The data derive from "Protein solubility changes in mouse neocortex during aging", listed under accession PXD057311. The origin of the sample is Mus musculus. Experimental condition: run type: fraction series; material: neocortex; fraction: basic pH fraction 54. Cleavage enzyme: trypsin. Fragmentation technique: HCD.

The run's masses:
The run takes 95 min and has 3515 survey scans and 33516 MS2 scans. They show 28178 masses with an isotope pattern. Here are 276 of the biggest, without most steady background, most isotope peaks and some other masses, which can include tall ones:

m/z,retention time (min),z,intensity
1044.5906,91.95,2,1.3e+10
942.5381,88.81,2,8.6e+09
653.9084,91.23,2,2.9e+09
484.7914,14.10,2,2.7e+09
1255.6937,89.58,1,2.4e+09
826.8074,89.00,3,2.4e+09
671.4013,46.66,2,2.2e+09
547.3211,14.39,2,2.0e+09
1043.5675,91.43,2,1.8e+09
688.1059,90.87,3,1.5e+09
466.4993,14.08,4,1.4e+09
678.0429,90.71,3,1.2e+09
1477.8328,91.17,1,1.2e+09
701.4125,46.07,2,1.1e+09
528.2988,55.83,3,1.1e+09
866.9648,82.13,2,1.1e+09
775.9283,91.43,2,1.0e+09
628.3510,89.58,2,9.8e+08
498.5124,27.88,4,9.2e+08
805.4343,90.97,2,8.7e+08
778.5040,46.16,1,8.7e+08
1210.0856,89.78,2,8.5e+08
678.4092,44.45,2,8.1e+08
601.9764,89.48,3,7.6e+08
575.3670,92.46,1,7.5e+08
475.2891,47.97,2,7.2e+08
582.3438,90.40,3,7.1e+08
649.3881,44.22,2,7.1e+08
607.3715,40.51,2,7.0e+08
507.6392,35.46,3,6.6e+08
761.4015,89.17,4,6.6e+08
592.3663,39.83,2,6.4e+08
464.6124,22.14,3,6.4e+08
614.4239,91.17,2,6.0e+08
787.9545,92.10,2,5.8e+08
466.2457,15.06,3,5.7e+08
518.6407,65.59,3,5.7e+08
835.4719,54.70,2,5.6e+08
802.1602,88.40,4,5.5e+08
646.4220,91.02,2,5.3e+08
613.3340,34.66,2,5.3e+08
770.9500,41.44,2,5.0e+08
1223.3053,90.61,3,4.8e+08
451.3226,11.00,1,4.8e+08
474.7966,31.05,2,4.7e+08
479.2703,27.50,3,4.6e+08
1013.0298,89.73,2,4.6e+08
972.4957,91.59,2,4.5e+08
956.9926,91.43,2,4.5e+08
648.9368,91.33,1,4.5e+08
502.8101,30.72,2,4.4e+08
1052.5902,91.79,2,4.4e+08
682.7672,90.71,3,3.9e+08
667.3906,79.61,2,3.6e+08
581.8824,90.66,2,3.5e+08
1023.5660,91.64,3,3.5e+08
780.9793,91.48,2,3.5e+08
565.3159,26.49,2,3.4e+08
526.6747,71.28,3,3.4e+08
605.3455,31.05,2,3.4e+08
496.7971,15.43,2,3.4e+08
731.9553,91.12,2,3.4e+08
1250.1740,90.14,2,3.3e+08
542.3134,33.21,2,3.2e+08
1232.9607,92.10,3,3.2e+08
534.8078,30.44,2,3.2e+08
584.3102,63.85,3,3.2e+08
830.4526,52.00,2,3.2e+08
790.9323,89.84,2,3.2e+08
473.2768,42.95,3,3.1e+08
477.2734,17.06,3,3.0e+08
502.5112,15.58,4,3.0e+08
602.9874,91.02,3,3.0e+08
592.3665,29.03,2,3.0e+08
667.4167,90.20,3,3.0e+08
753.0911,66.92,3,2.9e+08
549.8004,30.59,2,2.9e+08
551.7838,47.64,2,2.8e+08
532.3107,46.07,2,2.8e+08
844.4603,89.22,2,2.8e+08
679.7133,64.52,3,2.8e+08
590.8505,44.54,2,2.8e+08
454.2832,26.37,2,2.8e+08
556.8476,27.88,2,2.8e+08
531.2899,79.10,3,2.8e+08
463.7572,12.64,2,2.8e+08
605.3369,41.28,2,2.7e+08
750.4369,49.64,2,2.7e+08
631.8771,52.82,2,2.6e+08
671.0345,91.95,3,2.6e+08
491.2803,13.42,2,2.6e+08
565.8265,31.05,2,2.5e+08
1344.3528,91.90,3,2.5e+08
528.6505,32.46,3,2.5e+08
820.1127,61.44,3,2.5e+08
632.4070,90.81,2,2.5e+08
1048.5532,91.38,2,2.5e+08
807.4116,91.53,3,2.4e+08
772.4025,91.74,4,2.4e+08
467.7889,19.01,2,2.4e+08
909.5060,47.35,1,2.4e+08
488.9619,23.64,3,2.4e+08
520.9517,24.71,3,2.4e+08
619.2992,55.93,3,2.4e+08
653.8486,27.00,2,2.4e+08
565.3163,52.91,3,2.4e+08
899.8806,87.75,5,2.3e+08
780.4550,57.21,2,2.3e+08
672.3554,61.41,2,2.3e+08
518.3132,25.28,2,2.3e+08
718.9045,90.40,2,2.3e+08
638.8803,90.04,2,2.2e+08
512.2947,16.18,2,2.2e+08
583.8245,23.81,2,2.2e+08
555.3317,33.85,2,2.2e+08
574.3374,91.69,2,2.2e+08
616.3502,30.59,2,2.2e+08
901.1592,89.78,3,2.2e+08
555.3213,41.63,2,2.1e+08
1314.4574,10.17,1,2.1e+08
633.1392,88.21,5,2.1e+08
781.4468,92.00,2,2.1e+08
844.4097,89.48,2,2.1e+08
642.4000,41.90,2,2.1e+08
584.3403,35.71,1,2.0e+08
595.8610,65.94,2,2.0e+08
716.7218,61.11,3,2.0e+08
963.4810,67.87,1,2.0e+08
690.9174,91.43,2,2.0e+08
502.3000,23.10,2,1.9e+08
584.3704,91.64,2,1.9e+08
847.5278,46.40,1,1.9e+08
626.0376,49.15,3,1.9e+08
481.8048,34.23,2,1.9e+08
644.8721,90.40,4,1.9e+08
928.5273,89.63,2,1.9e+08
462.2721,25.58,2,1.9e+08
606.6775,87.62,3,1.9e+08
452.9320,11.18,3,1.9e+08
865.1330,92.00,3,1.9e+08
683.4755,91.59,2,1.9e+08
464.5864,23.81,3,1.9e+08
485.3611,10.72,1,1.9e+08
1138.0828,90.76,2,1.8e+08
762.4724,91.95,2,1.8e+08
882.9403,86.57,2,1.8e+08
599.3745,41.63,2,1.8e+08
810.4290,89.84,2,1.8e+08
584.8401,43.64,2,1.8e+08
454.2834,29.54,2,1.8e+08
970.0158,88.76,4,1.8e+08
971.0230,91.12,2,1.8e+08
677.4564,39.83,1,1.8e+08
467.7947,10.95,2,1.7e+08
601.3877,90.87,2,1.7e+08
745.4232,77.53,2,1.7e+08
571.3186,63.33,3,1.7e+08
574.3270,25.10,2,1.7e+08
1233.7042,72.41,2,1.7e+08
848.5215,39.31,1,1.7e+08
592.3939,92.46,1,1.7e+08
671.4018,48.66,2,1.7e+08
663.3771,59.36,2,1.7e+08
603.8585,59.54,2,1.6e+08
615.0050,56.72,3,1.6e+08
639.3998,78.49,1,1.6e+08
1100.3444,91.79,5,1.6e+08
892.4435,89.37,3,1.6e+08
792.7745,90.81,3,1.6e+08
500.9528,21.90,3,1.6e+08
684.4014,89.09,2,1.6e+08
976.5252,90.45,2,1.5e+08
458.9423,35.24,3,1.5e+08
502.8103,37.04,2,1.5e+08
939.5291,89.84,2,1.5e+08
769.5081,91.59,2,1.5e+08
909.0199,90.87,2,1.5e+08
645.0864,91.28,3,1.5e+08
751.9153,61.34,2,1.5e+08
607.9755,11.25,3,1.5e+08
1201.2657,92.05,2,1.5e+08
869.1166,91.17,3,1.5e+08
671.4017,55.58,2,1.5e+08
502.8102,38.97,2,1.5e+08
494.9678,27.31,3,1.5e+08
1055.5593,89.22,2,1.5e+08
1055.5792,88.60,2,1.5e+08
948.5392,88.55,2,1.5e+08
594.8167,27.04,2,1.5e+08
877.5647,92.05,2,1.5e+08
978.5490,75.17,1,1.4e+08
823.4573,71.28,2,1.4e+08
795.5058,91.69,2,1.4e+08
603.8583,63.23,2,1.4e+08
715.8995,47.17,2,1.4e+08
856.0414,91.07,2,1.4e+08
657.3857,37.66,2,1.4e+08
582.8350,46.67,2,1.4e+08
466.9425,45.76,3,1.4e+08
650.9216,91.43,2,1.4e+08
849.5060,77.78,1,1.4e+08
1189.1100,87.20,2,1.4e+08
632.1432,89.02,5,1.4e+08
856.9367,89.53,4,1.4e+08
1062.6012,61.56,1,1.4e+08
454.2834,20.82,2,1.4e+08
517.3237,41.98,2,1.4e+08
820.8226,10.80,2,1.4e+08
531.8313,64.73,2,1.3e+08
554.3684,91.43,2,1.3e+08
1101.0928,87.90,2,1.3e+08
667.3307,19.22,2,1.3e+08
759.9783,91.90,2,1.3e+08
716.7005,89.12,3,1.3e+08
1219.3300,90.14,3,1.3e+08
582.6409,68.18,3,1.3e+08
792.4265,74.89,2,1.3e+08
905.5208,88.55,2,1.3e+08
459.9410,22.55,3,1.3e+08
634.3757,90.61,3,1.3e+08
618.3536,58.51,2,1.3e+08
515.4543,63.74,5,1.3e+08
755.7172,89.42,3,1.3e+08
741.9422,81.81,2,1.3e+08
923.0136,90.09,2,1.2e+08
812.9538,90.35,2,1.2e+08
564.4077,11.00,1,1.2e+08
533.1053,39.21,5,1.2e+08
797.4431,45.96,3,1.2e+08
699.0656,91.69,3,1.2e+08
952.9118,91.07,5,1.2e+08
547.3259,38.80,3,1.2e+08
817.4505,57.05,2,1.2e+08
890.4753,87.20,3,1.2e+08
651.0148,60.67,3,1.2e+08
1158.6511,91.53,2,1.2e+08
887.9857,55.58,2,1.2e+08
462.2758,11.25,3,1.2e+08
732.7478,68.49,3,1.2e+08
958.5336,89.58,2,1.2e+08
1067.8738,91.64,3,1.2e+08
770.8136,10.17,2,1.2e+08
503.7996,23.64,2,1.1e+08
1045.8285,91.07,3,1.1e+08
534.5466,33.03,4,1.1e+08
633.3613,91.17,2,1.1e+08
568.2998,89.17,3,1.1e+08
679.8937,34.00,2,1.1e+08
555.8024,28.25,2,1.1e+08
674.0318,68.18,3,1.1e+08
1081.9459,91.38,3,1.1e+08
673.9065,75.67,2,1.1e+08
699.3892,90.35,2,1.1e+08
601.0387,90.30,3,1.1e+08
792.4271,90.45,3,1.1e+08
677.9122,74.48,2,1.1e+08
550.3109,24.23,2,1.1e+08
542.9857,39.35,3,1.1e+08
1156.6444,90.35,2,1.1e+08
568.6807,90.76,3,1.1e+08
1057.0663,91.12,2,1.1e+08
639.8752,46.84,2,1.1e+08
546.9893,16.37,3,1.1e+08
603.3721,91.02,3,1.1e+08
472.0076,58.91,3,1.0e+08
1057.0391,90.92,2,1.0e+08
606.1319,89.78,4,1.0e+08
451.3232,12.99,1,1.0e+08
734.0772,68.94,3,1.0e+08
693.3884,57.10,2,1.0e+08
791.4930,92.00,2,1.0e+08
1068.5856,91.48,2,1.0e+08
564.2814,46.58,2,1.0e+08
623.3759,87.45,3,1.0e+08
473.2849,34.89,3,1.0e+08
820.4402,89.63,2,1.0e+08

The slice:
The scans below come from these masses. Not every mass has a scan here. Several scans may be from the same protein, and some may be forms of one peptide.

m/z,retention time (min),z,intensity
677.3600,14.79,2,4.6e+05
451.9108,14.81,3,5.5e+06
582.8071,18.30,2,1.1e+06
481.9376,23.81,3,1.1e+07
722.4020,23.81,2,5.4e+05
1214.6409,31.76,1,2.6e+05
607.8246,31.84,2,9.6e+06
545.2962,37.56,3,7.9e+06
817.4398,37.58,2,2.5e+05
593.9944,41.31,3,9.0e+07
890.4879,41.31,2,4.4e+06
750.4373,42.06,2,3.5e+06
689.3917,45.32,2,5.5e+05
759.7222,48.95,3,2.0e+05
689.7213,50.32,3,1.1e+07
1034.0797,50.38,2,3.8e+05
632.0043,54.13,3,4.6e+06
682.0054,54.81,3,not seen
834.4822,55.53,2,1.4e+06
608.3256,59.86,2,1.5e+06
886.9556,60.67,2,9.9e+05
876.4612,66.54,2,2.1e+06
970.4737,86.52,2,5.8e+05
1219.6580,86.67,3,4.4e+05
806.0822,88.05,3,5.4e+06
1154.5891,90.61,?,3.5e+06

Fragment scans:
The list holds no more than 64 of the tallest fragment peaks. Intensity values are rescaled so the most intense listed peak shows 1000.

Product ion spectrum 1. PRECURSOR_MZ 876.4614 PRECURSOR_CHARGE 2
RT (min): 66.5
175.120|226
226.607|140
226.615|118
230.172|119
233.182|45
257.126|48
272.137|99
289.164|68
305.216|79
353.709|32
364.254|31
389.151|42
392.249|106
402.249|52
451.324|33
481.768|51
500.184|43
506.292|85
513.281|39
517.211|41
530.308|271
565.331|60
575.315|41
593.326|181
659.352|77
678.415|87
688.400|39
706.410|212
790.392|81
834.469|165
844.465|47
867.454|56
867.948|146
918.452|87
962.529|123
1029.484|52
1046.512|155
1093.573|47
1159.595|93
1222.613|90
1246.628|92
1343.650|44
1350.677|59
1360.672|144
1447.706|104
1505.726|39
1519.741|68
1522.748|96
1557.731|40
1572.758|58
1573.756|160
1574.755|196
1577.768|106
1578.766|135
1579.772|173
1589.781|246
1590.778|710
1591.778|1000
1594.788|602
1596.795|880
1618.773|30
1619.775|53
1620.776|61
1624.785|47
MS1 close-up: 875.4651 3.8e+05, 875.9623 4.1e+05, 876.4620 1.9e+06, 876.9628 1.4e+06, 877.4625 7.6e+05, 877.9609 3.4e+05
Matches:
* [TMTpro]-SNSIQQMEQLNR [0.99]
What each peak is:
530.308 → y4
175.120 → y1
706.410 → b4
593.326 → b3
834.469 → b5
1046.512 → y8
867.948 → precursor-17(2+)
1360.672 → y11
962.529 → b6
392.249 → b1
272.137 → y2-17
1159.595 → y9
1246.628 → y10
1222.613 → b8
678.415 → a4
918.452 → y7
506.292 → b2
790.392 → y6
305.216 → cleaved tag
659.352 → y5
289.164 → y2
565.331 → a3
1350.677 → b9
867.454 → precursor-18(2+)
1029.484 → y8-17
402.249 → y3
1093.573 → b7
1343.650 → y11-17
389.151 → int(QME)
575.315 → b3-18
517.211 → int(QQME)
688.400 → b4-18
513.281 → y4-17
364.254 → a1

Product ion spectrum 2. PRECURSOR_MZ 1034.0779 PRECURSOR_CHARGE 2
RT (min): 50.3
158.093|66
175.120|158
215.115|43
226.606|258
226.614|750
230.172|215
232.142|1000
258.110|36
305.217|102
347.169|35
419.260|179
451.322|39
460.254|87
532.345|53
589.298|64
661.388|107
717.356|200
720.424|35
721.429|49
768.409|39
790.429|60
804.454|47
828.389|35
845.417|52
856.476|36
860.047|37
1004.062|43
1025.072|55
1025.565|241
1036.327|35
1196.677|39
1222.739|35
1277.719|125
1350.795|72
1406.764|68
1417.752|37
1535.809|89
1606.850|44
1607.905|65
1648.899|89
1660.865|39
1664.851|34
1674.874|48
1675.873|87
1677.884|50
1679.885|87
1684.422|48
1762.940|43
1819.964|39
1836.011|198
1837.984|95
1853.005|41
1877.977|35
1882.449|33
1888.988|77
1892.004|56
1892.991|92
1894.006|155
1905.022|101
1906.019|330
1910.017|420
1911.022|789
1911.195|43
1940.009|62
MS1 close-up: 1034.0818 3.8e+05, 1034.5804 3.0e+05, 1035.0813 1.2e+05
Matches:
* [TMTpro]-NLEEK[TMTpro]QGAEIDGR [0.99]
What each peak is:
232.142 → y2
1025.565 → precursor-17(2+)
717.356 → y7
1836.011 → b11
419.260 → b1
175.120 → y1
1277.719 → y9
661.388 → b3
305.217 → cleaved tag
1648.899 → y12
1535.809 → y11
460.254 → y4
1350.795 → b6
1406.764 → y10
158.093 → y1-17
1607.905 → b9
589.298 → y5
790.429 → b4
1025.072 → precursor-18(2+)
532.345 → b2
845.417 → y8
804.454 → b9(2+)
215.115 → y2-17
768.409 → y11(2+)
258.110 → int(GAE)
828.389 → y8-17
347.169 → y3
1222.739 → b5

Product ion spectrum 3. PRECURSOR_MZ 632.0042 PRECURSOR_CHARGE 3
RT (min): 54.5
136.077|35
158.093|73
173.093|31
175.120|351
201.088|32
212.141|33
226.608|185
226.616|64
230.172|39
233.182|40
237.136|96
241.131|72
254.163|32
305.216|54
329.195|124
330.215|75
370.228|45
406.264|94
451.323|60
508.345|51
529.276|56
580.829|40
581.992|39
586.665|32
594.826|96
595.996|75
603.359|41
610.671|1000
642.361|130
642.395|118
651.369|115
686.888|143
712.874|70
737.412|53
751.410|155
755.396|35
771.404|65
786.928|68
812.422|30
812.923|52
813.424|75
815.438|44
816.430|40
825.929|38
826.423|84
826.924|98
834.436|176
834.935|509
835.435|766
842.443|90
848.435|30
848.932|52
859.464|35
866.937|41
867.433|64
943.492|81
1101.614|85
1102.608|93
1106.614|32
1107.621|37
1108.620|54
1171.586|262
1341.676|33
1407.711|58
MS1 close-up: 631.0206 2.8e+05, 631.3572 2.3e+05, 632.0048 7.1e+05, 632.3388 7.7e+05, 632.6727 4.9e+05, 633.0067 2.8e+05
Matches:
* [TMTpro]-TPRPMTAELAEAM[Oxidation]R [0.99]
What each peak is:
610.671 → precursor-64(3+)
175.120 → y1
1171.586 → y11-64
751.410 → b11(2+)
686.888 → b10(2+)
642.361 → b9-18(2+)
329.195 → y3-64
642.395 → b3-17
651.369 → b9(2+)
594.826 → b8(2+)
406.264 → b1
842.443 → y8-64
943.492 → y9-64
330.215 → b3(2+)
158.093 → y1-17
786.928 → b12(2+)
771.404 → y7-64
529.276 → y5-64
305.216 → cleaved tag
370.228 → b4-17(2+)

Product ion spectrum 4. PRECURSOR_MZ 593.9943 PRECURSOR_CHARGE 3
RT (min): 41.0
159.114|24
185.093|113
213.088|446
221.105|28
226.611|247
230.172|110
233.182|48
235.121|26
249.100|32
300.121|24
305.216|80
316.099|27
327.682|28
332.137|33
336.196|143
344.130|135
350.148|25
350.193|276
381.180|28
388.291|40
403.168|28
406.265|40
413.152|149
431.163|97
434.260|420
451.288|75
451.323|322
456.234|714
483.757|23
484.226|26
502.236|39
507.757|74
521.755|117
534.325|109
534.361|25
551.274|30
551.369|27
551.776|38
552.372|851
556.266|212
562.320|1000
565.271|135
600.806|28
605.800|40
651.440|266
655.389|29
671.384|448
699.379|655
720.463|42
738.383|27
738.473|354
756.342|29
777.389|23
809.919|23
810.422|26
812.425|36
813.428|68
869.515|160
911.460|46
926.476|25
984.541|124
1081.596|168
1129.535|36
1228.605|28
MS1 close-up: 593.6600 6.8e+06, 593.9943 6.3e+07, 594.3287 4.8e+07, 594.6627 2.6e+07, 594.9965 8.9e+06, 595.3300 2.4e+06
Matches:
* [TMTpro]-EQHPDMSVTK[TMTpro] [0.99]
What each peak is:
562.320 → b2
552.372 → y2
456.234 → b5(2+)
699.379 → b3
671.384 → a3
213.088 → int(PD)
434.260 → b1
738.473 → y4
451.323 → y1
350.193 → b3(2+)
651.440 → y3
556.266 → b7-18(2+)
1081.596 → y7
869.515 → y5
565.271 → b7(2+)
344.130 → int(PDM)
984.541 → y6
521.755 → b6(2+)
185.093 → int(PD-28)
534.325 → a2
431.163 → int(PDMS)
305.216 → cleaved tag
911.460 → b5
720.463 → y4-18
406.265 → a1
605.800 → b8-18(2+)
1129.535 → b7
1228.605 → b8
235.121 → int(HP)
534.361 → y2-18
350.148 → int(HPD)

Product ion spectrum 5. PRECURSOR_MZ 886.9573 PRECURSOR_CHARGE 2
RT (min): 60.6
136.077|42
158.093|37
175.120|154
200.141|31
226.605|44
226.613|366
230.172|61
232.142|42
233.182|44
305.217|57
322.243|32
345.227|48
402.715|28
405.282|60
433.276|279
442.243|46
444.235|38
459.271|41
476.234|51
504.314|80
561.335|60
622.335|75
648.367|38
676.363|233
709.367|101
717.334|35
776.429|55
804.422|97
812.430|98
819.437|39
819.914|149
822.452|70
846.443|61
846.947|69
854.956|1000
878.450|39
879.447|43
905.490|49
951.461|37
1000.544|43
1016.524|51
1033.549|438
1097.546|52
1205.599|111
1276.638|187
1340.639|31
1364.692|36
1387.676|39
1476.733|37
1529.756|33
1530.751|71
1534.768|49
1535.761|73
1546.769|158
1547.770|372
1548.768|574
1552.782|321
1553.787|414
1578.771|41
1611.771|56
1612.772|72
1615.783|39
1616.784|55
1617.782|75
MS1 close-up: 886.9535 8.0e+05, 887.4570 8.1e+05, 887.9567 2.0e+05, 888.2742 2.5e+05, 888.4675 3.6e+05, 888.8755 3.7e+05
Matches:
* [TMTpro]-QAGDQM[Oxidation]LSYNLGR [0.99]
What each peak is:
854.956 → precursor-64(2+)
1033.549 → y9-64
433.276 → b1
676.363 → b4
1276.638 → y12-64
175.120 → y1
1205.599 → y11-64
709.367 → y6
804.422 → b5
504.314 → b2
622.335 → y5
822.452 → y7
405.282 → a1
561.335 → b3
305.217 → cleaved tag
776.429 → a5
1097.546 → y9
905.490 → y8-64
345.227 → y3
442.243 → y4-17
1000.544 → b7-64
232.142 → y2
136.077 → imm(Y)
459.271 → y4
878.450 → precursor-17(2+)
648.367 → a4
158.093 → y1-17
951.461 → b6
1364.692 → b10-64
1340.639 → y12

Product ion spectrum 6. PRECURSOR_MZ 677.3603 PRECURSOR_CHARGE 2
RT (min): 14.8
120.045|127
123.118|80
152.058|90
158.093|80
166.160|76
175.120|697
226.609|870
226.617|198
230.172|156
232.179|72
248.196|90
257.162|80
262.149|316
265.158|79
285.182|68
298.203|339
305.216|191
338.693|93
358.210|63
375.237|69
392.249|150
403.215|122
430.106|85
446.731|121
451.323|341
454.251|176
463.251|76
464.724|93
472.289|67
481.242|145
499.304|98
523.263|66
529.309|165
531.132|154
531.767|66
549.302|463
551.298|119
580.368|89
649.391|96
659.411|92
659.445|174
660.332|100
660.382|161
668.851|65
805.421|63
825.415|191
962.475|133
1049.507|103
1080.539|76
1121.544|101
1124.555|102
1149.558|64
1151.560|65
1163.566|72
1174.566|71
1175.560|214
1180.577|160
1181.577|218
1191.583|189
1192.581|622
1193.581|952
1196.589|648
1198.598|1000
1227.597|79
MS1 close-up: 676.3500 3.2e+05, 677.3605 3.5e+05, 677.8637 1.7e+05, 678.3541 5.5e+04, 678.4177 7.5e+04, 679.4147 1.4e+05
Matches:
* [TMTpro]-SHFESSTVR [0.99]
What each peak is:
175.120 → y1
549.302 → y5
305.216 → cleaved tag
825.415 → y7
529.309 → b2
392.249 → b1
481.242 → b6-18(2+)
962.475 → y8
403.215 → b4(2+)
446.731 → b5(2+)
660.332 → y6-18
257.162 → y2-17
158.093 → y1-17
1080.539 → b7
375.237 → y3
531.767 → b7-18(2+)
668.851 → precursor-17(2+)
805.421 → b4
358.210 → y3-17

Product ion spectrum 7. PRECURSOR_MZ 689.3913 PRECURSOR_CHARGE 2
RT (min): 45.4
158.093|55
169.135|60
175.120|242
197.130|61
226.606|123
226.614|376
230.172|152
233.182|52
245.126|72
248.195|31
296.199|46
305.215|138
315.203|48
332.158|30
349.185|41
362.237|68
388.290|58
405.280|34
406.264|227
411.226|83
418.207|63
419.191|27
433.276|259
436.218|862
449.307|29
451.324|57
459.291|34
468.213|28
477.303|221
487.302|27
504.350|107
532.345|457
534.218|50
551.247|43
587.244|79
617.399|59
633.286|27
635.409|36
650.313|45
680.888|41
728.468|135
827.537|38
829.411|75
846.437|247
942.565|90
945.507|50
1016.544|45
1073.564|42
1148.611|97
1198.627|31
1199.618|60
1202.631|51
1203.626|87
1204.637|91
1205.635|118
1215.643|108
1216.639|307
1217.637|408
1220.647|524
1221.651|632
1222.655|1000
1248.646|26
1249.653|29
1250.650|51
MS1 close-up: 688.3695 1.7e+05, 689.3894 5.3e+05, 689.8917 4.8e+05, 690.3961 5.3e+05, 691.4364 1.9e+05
Matches:
* [TMTpro]-GAVPVVDSSSR [0.99]
What each peak is:
436.218 → y4
532.345 → b3
433.276 → b2
846.437 → y8
175.120 → y1
305.215 → cleaved tag
728.468 → b5
504.350 → a3
942.565 → b7
411.226 → int(PVVD)
829.411 → y8-17
245.126 → y2-17
362.237 → b1
418.207 → y4-18
158.093 → y1-17
534.218 → y5-17
945.507 → y9
296.199 → int(VPV)
650.313 → y6
1016.544 → y10
551.247 → y5
349.185 → y3
827.537 → b6
405.280 → a2
332.158 → y3-17
633.286 → y6-17
419.191 → y4-17

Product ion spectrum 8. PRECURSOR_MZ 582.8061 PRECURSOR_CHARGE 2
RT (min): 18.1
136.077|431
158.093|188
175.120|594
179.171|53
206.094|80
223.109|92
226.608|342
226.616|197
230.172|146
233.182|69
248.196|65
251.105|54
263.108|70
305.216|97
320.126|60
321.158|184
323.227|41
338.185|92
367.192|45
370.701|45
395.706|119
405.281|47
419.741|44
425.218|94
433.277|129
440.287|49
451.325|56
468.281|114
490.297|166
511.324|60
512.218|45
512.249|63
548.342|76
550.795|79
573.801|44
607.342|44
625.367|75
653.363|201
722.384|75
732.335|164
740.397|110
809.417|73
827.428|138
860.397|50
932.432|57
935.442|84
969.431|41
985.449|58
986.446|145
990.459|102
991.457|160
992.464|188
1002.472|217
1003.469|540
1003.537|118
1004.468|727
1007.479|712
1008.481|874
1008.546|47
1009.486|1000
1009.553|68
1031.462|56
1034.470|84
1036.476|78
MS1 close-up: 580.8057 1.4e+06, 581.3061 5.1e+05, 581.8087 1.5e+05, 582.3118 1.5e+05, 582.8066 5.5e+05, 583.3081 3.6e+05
Matches:
* [TMTpro]-QGYSSYR [0.99]
What each peak is:
175.120 → y1
136.077 → imm(Y)
653.363 → b3
158.093 → y1-17
321.158 → y2-17
490.297 → b2
732.335 → y6
827.428 → b5
433.277 → b1
740.397 → b4
305.216 → cleaved tag
425.218 → y3
338.185 → y2
625.367 → a3
722.384 → b4-18
809.417 → b5-18
512.249 → y4
405.281 → a1
573.801 → precursor-18(2+)

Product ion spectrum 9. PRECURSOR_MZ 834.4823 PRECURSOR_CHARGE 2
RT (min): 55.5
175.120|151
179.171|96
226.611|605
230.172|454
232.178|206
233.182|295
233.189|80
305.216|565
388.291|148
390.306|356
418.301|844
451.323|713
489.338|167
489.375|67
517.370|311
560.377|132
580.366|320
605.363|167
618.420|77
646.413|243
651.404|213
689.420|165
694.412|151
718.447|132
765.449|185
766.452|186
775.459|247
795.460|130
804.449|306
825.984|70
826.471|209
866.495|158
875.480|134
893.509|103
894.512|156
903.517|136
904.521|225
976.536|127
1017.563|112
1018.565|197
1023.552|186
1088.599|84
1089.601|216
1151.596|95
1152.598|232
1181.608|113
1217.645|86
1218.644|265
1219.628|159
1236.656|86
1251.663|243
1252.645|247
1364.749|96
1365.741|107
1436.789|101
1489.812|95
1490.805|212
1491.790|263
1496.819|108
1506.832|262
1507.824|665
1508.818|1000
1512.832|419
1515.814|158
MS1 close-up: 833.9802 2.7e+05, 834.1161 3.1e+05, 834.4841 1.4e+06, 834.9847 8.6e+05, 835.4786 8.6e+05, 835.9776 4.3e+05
Matches:
* [TMTpro]-LVEEQNAEK[TMTpro] [0.99]
What each peak is:
418.301 → b1
451.323 → y1
305.216 → cleaved tag
390.306 → a1
580.366 → y2
517.370 → b2
775.459 → b4
646.413 → b3
651.404 → y3
765.449 → y4
903.517 → b5
1017.563 → b6
893.509 → y5
1151.596 → y7
1217.645 → b8
1088.599 → b7
618.420 → a3
489.375 → a2

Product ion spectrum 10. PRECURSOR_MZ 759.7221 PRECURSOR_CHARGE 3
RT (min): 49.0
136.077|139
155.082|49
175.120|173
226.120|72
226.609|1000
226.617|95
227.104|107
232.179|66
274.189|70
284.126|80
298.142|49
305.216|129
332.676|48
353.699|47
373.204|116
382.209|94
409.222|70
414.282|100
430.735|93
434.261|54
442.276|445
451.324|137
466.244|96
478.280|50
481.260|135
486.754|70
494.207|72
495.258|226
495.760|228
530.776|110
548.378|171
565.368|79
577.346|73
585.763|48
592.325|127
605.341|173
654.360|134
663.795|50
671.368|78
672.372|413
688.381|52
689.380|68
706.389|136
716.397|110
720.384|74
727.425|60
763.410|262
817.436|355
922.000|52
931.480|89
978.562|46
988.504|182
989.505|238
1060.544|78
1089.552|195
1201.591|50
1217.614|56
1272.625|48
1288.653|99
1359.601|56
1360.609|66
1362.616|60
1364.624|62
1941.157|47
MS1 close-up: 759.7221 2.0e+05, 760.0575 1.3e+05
Matches:
* [TMTpro]-HYTGPEAQTGNPQNGFVR [0.99]
What each peak is:
442.276 → b1
817.436 → y7
763.410 → b4
989.505 → b6
495.760 → b6(2+) M+1
495.258 → b6(2+)
1089.552 → y10
988.504 → y9
605.341 → b2
175.120 → y1
136.077 → imm(Y)
706.389 → b3
305.216 → cleaved tag
592.325 → y5
373.204 → b4-18(2+)
530.776 → b7(2+)
227.104 → int(PE)
414.282 → a1
1288.653 → y12
466.244 → y8(2+)
382.209 → b4(2+)
430.735 → b5(2+)
931.480 → y8
284.126 → int(GPE)
1060.544 → b7
720.384 → y6
577.346 → a2
226.120 → int(PQ)
274.189 → y2
409.222 → y7(2+)
1217.614 → y11
688.381 → b3-18
478.280 → y4
155.082 → int(GP)
298.142 → int(PEA)
1272.625 → b9-17
353.699 → b3(2+)

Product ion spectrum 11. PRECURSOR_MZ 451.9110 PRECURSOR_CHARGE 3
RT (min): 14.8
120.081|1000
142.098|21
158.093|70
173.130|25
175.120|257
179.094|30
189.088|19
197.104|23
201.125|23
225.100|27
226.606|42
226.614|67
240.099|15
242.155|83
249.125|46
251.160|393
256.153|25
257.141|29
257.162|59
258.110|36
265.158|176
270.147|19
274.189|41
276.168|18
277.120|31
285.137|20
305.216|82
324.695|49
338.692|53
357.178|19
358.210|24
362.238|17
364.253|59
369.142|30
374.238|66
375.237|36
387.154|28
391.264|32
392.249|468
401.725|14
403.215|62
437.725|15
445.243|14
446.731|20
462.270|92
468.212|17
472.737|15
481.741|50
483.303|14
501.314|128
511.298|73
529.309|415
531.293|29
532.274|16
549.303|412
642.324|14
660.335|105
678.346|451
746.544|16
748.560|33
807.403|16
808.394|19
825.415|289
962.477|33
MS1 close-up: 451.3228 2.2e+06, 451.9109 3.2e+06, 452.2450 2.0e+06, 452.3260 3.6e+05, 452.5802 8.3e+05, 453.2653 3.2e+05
Same neutral mass as scan 6, at another charge and at about the same time. Recurring here: scan 6's b2, b4(2+), b5(2+), y1, y3, y5, y7 and y8.
Matches:
* [TMTpro]-SHFESSTVR [0.99]
What each peak is:
120.081 → imm(F)
392.249 → b1
678.346 → y6
529.309 → b2
549.303 → y5
825.415 → y7
175.120 → y1
265.158 → b2(2+)
501.314 → a2
660.335 → y6-18
462.270 → y4
305.216 → cleaved tag
511.298 → b2-18
158.093 → y1-17
403.215 → b4(2+)
257.162 → y2-17
364.253 → a1
338.692 → b3(2+)
481.741 → y8(2+)
249.125 → int(FE-28)
274.189 → y2
375.237 → y3
962.477 → y8
277.120 → int(FE)
531.293 → y5-18
257.141 → int(HF-28)
173.130 → int(TV-28)
256.153 → b2-18(2+)
358.210 → y3-17
201.125 → int(TV)
285.137 → int(HF)
446.731 → b5(2+)
189.088 → int(ST)
808.394 → y7-17
807.403 → y7-18
532.274 → y5-17
437.725 → b5-18(2+)
472.737 → y8-18(2+)
445.243 → y4-17

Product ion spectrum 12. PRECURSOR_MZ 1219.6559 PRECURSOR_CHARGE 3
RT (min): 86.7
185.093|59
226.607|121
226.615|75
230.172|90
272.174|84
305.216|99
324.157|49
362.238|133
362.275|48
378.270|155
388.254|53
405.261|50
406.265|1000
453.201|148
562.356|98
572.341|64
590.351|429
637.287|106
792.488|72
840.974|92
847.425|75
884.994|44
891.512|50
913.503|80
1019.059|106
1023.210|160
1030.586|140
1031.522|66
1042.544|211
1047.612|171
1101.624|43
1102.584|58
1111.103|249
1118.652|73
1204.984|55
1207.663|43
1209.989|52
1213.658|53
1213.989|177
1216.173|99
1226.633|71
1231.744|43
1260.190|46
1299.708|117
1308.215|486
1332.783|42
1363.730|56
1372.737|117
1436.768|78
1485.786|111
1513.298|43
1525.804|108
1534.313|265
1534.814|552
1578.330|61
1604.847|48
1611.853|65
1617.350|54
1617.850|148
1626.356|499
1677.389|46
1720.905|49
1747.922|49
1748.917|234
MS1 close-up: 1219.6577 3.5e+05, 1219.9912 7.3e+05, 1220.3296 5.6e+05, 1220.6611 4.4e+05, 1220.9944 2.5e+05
Matches:
* [TMTpro]-TPSPPEEPSPLPSPTASPNHTLAPASPAPVRPR [0.90]
What each peak is:
406.265 → b1
1534.814 → y30(2+) M+1
1626.356 → y32(2+)
1308.215 → y26(2+)
590.351 → b3
1534.313 → y30(2+)
1111.103 → y22(2+)
1042.544 → b7
1213.989 → precursor-17(3+)
1047.612 → y10
1023.210 → y30(3+)
378.270 → a1
1617.850 → y32-17(2+)
453.201 → int(PPEE)
1030.586 → y10-17
1299.708 → y26-17(2+)
1372.737 → y27(2+)
1485.786 → y29(2+)
1525.804 → y30-17(2+)
1019.059 → y20(2+)
637.287 → int(PSPPEE)
305.216 → cleaved tag
1216.173 → y24(2+)
562.356 → a3
840.974 → y16(2+)
272.174 → y2
913.503 → b6
1436.768 → b11
1118.652 → y11
792.488 → y7
1226.633 → b9
572.341 → b3-18
185.093 → int(PS)
1102.584 → y22-17(2+)
1363.730 → y27-18(2+)
1617.350 → y32-18(2+)
1213.658 → precursor-18(3+)
324.157 → int(PPE)
1207.663 → y24-17(2+)
1101.624 → y11-17
1231.744 → y12
1332.783 → y13

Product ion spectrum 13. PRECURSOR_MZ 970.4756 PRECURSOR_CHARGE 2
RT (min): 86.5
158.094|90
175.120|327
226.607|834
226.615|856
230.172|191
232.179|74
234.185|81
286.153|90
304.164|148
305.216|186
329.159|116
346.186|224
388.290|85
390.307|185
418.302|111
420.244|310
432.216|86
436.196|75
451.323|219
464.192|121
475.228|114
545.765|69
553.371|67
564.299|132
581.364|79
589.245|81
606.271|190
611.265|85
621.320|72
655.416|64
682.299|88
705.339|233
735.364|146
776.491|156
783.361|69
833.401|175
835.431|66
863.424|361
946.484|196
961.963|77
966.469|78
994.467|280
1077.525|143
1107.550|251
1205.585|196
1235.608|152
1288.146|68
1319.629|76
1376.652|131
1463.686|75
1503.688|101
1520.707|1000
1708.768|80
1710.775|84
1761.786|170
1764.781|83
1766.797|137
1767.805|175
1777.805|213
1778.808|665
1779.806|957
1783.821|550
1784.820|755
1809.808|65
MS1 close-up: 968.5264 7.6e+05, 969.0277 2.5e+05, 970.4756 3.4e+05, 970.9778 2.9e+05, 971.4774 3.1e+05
Matches:
* [TMTpro]-DGSGNQMLQVMENGR [0.99]
What each peak is:
1520.707 → y14
863.424 → b6
175.120 → y1
420.244 → b1
994.467 → b7
1107.550 → b8
705.339 → y6
346.186 → y3
946.484 → y8
1205.585 → y10
606.271 → y5
305.216 → cleaved tag
833.401 → y7
1235.608 → b9
735.364 → b5
1077.525 → y9
564.299 → b3
1376.652 → y12
329.159 → y3-17
475.228 → y4
1503.688 → y14-17
158.094 → y1-17
589.245 → y5-17
966.469 → a7
961.963 → precursor-17(2+)
1319.629 → y11
1463.686 → y13
621.320 → b4
835.431 → a6

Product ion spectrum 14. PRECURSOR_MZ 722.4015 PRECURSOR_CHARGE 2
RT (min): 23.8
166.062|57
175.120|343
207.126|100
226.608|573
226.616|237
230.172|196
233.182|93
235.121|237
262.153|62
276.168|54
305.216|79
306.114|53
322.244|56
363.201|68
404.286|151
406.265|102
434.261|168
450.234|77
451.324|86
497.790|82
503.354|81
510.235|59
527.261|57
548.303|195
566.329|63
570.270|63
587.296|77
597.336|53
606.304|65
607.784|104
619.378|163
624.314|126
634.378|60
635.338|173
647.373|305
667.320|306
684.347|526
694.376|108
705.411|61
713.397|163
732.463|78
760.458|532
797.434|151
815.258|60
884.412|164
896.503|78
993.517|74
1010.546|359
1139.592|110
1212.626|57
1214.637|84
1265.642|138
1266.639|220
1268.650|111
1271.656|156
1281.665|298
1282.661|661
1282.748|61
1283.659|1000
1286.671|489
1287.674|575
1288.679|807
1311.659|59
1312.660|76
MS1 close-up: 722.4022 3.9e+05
Matches:
* [TMTpro]-ENVLPHSTSR [0.99]
What each peak is:
760.458 → b4
684.347 → y6
1010.546 → y9
175.120 → y1
667.320 → y6-17
647.373 → b3
548.303 → b2
434.261 → b1
619.378 → a3
713.397 → precursor-18(2+)
797.434 → y7
406.265 → a1
497.790 → b6(2+)
305.216 → cleaved tag
896.503 → y8
732.463 → a4
587.296 → y5
450.234 → y4
993.517 → y9-17
363.201 → y3
570.270 → y5-17
262.153 → y2
510.235 → int(PHSTS)

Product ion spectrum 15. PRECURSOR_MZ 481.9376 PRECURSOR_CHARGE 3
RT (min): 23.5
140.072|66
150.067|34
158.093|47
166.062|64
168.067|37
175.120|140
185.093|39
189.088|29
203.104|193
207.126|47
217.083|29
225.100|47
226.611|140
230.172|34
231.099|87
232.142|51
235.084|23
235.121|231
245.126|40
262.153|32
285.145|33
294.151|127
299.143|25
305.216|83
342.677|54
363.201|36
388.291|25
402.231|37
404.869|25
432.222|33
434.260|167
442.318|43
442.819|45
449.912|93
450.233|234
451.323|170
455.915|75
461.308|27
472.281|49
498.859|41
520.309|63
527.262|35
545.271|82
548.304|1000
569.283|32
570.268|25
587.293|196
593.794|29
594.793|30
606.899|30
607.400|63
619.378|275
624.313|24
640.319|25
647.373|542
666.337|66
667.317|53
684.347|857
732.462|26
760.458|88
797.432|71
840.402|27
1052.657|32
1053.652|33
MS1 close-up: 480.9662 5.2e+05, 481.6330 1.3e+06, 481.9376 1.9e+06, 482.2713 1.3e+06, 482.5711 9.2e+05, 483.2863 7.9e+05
The same neutral mass as scan 14, in a different charge state and at about the same time. The peaks in common include that scan's b4, y1, y2, y3, y4, y5, y6 and y7.
Matches:
* [TMTpro]-ENVLPHSTSR [0.99]
What each peak is:
548.304 → b2
684.347 → y6
647.373 → b3
619.378 → a3
450.233 → y4
235.121 → int(PH)
587.293 → y5
434.260 → b1
175.120 → y1
294.151 → y5(2+)
760.458 → b4
305.216 → cleaved tag
797.432 → y7
666.337 → y6-18
520.309 → a2
342.677 → y6(2+)
667.317 → y6-17
225.100 → int(HS)
158.093 → y1-17
207.126 → int(PH-28)
245.126 → y2-17
363.201 → y3
432.222 → y4-18
285.145 → y5-18(2+)
262.153 → y2
569.283 → y5-18
189.088 → int(ST)
732.462 → a4
570.268 → y5-17

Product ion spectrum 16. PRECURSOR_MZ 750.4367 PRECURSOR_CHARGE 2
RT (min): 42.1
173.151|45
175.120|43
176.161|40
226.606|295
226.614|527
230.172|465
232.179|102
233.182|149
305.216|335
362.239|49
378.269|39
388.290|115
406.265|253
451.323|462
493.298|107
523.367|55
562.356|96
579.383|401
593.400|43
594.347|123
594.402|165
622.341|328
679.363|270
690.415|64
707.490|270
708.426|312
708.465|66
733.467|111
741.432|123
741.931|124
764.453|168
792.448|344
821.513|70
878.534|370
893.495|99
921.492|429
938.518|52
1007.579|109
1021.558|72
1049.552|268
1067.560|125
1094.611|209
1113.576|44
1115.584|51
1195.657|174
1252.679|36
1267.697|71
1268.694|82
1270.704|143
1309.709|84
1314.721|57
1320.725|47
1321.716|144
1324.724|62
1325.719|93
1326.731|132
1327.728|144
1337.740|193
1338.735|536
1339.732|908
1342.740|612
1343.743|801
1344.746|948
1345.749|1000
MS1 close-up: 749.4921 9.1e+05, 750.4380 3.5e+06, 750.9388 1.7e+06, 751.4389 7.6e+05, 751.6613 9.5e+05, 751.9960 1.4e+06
Matches:
* [TMTpro]-TSEGLEQK[TMTpro] [0.99]
What each peak is:
451.323 → y1
921.492 → b6
579.383 → y2
878.534 → y5
792.448 → b5
305.216 → cleaved tag
622.341 → b3
708.426 → y3
679.363 → b4
1049.552 → b7
406.265 → b1
1094.611 → y7
764.453 → a5
741.931 → precursor-17(2+)
594.347 → a3
741.432 → precursor-18(2+)
1007.579 → y6
493.298 → b2
893.495 → a6
562.356 → y2-17
1021.558 → a7
821.513 → y4
690.415 → y3-18
378.269 → a1

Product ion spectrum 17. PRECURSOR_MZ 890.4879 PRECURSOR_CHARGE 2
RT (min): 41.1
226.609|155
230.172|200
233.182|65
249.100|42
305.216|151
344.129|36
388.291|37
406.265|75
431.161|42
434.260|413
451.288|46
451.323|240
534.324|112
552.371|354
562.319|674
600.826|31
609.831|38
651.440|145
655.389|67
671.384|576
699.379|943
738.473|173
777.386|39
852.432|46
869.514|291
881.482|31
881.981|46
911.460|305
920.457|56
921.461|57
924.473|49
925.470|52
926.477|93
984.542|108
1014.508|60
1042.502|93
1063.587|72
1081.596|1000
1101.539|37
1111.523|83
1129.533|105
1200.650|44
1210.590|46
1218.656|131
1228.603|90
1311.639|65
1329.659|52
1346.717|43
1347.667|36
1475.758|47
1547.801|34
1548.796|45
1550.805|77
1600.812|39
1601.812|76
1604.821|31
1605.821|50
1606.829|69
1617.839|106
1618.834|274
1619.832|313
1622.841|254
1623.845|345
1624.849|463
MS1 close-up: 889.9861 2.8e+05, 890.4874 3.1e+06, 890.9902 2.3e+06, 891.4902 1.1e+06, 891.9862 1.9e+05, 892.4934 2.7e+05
The same neutral mass as scan 4, at another charge and at about the same time. The peaks in common include that scan's b8, y1, y2, y3, y4, y5, y6 and y7.
Matches:
* [TMTpro]-EQHPDMSVTK[TMTpro] [0.99]
What each peak is:
1081.596 → y7
699.379 → b3
562.319 → b2
671.384 → a3
434.260 → b1
552.371 → y2
911.460 → b5
869.514 → y5
451.323 → y1
738.473 → y4
305.216 → cleaved tag
651.440 → y3
1218.656 → y8
534.324 → a2
984.542 → y6
1129.533 → b7
1042.502 → b6
1228.603 → b8
1111.523 → b7-18
406.265 → a1
1063.587 → y7-18
1311.639 → b9-18
1014.508 → a6
1329.659 → b9
1210.590 → b8-18
881.981 → precursor-17(2+)
1200.650 → y8-18
1346.717 → y9
431.161 → int(PDMS)
609.831 → y8(2+)
1101.539 → a7
344.129 → int(PDM)
600.826 → y8-18(2+)
881.482 → precursor-18(2+)

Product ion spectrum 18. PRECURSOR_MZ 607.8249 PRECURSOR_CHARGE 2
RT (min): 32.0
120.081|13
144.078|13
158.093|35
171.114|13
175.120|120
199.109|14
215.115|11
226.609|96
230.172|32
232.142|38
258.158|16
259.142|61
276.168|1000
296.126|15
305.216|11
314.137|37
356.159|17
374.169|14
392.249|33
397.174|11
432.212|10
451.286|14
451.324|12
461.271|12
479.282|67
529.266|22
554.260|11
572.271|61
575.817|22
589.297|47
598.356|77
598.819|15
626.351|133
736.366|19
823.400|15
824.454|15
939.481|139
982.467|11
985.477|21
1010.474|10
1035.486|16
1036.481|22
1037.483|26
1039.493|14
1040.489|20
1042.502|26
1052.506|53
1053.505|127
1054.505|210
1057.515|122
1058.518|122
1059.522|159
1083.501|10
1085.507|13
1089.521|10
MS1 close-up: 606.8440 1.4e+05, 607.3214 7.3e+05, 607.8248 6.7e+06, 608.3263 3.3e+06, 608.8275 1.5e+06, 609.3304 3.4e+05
Matches:
* [TMTpro]-SSFPTDTR [0.99]
What each peak is:
276.168 → y2
939.481 → b6
626.351 → b3
175.120 → y1
598.356 → a3
479.282 → b2
572.271 → y5-17
259.142 → y2-17
589.297 → y5
314.137 → int(PTD)
158.093 → y1-17
392.249 → b1
736.366 → y6
258.158 → y2-18
824.454 → b5
823.400 → y7
296.126 → int(PTD-18)
598.819 → precursor-18(2+)
451.286 → a2
374.169 → y3-17
199.109 → int(PT)
120.081 → imm(F)
171.114 → int(PT-28)
461.271 → b2-18
305.216 → cleaved tag

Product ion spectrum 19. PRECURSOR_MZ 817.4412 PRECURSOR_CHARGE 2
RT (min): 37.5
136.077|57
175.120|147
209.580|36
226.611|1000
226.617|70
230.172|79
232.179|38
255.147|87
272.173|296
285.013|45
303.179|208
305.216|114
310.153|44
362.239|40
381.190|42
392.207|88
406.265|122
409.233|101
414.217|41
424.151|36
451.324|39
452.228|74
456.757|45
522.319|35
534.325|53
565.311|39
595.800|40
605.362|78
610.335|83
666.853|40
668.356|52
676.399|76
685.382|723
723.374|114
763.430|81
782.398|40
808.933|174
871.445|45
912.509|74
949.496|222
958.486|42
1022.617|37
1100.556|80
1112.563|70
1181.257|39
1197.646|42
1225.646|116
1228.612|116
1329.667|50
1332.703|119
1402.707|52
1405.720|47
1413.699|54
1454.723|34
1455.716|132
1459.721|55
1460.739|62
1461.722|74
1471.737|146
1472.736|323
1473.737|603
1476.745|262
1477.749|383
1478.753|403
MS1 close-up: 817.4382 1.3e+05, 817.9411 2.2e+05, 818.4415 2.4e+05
Matches:
* [TMTpro]-TQAASADYLHPR [0.99]
What each peak is:
685.382 → y5
272.173 → y2
949.496 → b7
808.933 → precursor-17(2+)
175.120 → y1
406.265 → b1
1228.612 → y11
1225.646 → b9
305.216 → cleaved tag
409.233 → y3
392.207 → y3-17
255.147 → y2-17
763.430 → b5
1100.556 → y10
605.362 → b3
676.399 → b4
1112.563 → b8
136.077 → imm(Y)
534.325 → b2
668.356 → y5-17
871.445 → y7
958.486 → y8
1197.646 → a9
414.217 → int(YLH)
782.398 → y6-18
522.319 → y4

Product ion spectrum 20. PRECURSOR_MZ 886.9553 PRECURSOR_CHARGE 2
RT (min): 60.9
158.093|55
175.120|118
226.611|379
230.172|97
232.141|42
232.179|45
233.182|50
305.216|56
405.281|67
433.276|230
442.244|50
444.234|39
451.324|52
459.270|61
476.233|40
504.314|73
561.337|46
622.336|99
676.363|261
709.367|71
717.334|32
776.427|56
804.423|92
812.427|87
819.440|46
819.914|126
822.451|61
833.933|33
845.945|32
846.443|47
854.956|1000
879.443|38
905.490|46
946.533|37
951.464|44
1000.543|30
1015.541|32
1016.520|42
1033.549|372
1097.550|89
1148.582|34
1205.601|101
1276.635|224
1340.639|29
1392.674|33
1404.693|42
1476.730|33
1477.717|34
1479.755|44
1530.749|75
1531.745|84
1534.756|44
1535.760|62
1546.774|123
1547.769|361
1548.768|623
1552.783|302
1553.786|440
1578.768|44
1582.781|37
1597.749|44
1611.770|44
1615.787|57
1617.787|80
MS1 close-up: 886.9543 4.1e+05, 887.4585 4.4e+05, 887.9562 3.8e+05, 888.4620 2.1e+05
Same precursor as scan 5 and at about the same time. The peaks in common include scan 5's y1, y2, y4, y5, y6, y7, y9 and y12.
Matches:
* [TMTpro]-QAGDQM[Oxidation]LSYNLGR [0.99]
What each peak is:
854.956 → precursor-64(2+)
1033.549 → y9-64
676.363 → b4
433.276 → b1
1276.635 → y12-64
175.120 → y1
1205.601 → y11-64
622.336 → y5
804.423 → b5
1097.550 → y9
504.314 → b2
709.367 → y6
405.281 → a1
459.270 → y4
822.451 → y7
776.427 → a5
305.216 → cleaved tag
158.093 → y1-17
442.244 → y4-17
905.490 → y8-64
561.337 → b3
951.464 → b6
232.141 → y2
1148.582 → y10-64
1000.543 → b7-64
1340.639 → y12

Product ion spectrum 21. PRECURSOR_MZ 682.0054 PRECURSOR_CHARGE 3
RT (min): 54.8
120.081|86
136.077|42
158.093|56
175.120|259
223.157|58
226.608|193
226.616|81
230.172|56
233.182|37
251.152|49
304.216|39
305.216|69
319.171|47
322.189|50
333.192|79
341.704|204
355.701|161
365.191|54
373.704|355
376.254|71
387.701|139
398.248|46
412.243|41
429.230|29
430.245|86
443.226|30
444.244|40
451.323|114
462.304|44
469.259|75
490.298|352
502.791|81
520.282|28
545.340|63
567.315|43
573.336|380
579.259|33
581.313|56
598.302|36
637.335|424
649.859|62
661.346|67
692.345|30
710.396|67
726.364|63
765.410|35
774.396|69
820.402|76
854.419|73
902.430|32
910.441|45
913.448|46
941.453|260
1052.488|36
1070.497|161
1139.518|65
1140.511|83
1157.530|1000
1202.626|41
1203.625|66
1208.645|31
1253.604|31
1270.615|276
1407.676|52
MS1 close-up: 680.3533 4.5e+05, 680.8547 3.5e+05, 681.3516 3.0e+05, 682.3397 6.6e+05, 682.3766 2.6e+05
Matches:
* [TMTpro]-ANM[Oxidation]HISESQQEFFR [0.99]
What each peak is:
1157.530 → y9
637.335 → b3
573.336 → b3-64
490.298 → b2
1270.615 → y10
941.453 → y7
175.120 → y1
1070.497 → y8
387.701 → b4(2+)
120.081 → imm(F)
1140.511 → y9-17
469.259 → y3
854.419 → y6
376.254 → b1
774.396 → b4
305.216 → cleaved tag
710.396 → b4-64
1139.518 → y9-18
726.364 → y5
223.157 → int(HI-28)
158.093 → y1-17
1407.676 → y11
322.189 → y2
251.152 → int(HI)
462.304 → a2
444.244 → b5(2+)
1052.488 → y8-18
598.302 → y4

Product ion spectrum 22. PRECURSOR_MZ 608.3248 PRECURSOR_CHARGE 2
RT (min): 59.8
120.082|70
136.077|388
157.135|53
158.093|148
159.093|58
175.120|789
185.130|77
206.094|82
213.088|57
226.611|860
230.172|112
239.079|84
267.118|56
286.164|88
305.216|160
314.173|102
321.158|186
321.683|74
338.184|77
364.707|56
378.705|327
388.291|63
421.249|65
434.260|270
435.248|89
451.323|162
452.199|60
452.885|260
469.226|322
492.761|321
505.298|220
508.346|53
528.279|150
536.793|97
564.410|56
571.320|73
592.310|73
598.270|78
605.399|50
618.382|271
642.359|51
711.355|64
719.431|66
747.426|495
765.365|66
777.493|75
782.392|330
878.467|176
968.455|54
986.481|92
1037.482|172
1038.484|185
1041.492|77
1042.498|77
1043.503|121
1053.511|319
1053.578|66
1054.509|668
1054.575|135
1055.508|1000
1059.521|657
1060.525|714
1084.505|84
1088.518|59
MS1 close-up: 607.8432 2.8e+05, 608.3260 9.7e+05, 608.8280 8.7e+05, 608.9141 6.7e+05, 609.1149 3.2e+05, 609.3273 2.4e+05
Matches:
* [TMTpro]-EALEMYR [0.99]
What each peak is:
175.120 → y1
747.426 → b4
136.077 → imm(Y)
782.392 → y6
469.226 → y3
618.382 → b3
434.260 → b1
505.298 → b2
321.158 → y2-17
878.467 → b5
305.216 → cleaved tag
158.093 → y1-17
314.173 → int(ALE)
598.270 → y4
338.184 → y2
719.431 → a4
765.365 → y6-17
711.355 → y5
452.199 → y3-17

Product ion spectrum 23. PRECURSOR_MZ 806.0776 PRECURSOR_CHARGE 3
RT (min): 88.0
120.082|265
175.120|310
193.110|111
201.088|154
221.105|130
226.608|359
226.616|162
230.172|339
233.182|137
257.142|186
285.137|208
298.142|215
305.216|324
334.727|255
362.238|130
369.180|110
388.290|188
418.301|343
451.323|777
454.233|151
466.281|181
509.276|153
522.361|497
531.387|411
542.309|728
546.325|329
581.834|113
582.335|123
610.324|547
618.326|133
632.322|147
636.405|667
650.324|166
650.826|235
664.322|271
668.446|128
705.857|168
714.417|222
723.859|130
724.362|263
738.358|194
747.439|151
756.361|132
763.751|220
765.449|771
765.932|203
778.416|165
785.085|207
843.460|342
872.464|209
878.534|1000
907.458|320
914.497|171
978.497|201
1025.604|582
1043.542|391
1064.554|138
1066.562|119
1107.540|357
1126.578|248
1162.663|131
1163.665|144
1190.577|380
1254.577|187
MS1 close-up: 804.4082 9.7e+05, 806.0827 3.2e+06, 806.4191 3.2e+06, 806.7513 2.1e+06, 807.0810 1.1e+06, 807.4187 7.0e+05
Matches:
* [TMTpro]-GM[Oxidation]TPAEAEM[Oxidation]HFLENAK[TMTpro] [0.90]
What each peak is:
878.534 → y5
451.323 → y1
765.449 → y4
636.405 → y3
1025.604 → y6
610.324 → b3
522.361 → y2
1043.542 → b8-64
1190.577 → b9-64
1107.540 → b8
843.460 → b6-64
546.325 → b3-64
305.216 → cleaved tag
907.458 → b6
120.082 → imm(F)
714.417 → b5-64
298.142 → int(PAE)
285.137 → int(HF)
978.497 → b7
1254.577 → b9
257.142 → int(HF-28)
914.497 → b7-64
778.416 → b5
201.088 → int(AE)
509.276 → b2
747.439 → y4-18
1163.665 → y7 M+1
1162.663 → y7
362.238 → b1
582.335 → y7(2+) M+1
581.834 → y7(2+)
369.180 → int(PAEA)

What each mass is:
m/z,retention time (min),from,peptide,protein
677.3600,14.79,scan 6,[TMTpro]-SHFESSTVR,Epb41l3
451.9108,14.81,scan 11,[TMTpro]-SHFESSTVR,Epb41l3
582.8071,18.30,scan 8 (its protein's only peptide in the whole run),[TMTpro]-QGYSSYR,Fam120b (rests on one peptide)
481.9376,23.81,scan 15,[TMTpro]-ENVLPHSTSR,Hecw2
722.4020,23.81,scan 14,[TMTpro]-ENVLPHSTSR,Hecw2
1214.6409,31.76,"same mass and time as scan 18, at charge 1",[TMTpro]-SSFPTDTR,Hecw2
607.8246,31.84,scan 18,[TMTpro]-SSFPTDTR,Hecw2
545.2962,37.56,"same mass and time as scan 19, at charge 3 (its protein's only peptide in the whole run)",[TMTpro]-TQAASADYLHPR,Eif4enif1 (rests on one peptide)
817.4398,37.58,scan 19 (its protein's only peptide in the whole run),[TMTpro]-TQAASADYLHPR,Eif4enif1 (rests on one peptide)
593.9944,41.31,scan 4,[TMTpro]-EQHPDMSVTK[TMTpro],Epb41l3 (or a close relative)
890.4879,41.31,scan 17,[TMTpro]-EQHPDMSVTK[TMTpro],Epb41l3 (or a close relative)
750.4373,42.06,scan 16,[TMTpro]-TSEGLEQK[TMTpro],Epb41l3
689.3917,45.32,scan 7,[TMTpro]-GAVPVVDSSSR,Ralgapa1
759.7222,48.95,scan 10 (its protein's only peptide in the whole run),[TMTpro]-HYTGPEAQTGNPQNGFVR,Ddx20 (rests on one peptide)
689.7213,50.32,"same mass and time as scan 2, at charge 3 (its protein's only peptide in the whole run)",[TMTpro]-NLEEK[TMTpro]QGAEIDGR,Ncl (rests on one peptide)
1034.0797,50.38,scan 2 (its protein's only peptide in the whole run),[TMTpro]-NLEEK[TMTpro]QGAEIDGR,Ncl (rests on one peptide)
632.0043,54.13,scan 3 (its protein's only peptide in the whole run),[TMTpro]-TPRPMTAELAEAM[Oxidation]R,Cntnap1 (rests on one peptide)
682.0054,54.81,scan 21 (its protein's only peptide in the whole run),[TMTpro]-ANM[Oxidation]HISESQQEFFR,Uncharacterized protein C1orf21 homolog (Q8K207) (rests on one peptide)
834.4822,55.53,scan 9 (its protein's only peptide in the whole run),[TMTpro]-LVEEQNAEK[TMTpro],Dnajc21 (rests on one peptide)
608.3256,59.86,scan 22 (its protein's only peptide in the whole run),[TMTpro]-EALEMYR,Dgkz (rests on one peptide)
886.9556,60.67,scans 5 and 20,[TMTpro]-QAGDQM[Oxidation]LSYNLGR,Hecw2
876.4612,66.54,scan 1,[TMTpro]-SNSIQQMEQLNR,Hecw2
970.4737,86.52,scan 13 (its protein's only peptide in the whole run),[TMTpro]-DGSGNQMLQVMENGR,Vps13a (rests on one peptide)
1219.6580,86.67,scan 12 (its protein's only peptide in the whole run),[TMTpro]-TPSPPEEPSPLPSPTASPNHTLAPASPAPVRPR,Amph (rests on one peptide)
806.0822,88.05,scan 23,[TMTpro]-GM[Oxidation]TPAEAEM[Oxidation]HFLENAK[TMTpro],Epb41l3
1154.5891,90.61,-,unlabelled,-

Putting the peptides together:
- Scans 1, 5, 14, 15, 18 and 20: 4 peptides of E3 ubiquitin-protein ligase HECW2 (Hecw2, Q6I6G8). These scans cover residues 292-304, 448-455, 856-867 and 907-916 of its 1578 residues.
- Scans 4, 6, 11, 16, 17 and 23: 4 peptides of Band 4.1-like protein 3 (Epb41l3, Q9WV92). These scans cover residues 284-299, 778-794 and 904-913 of its 929 residues. 1 of the peptides could also come from a close relative.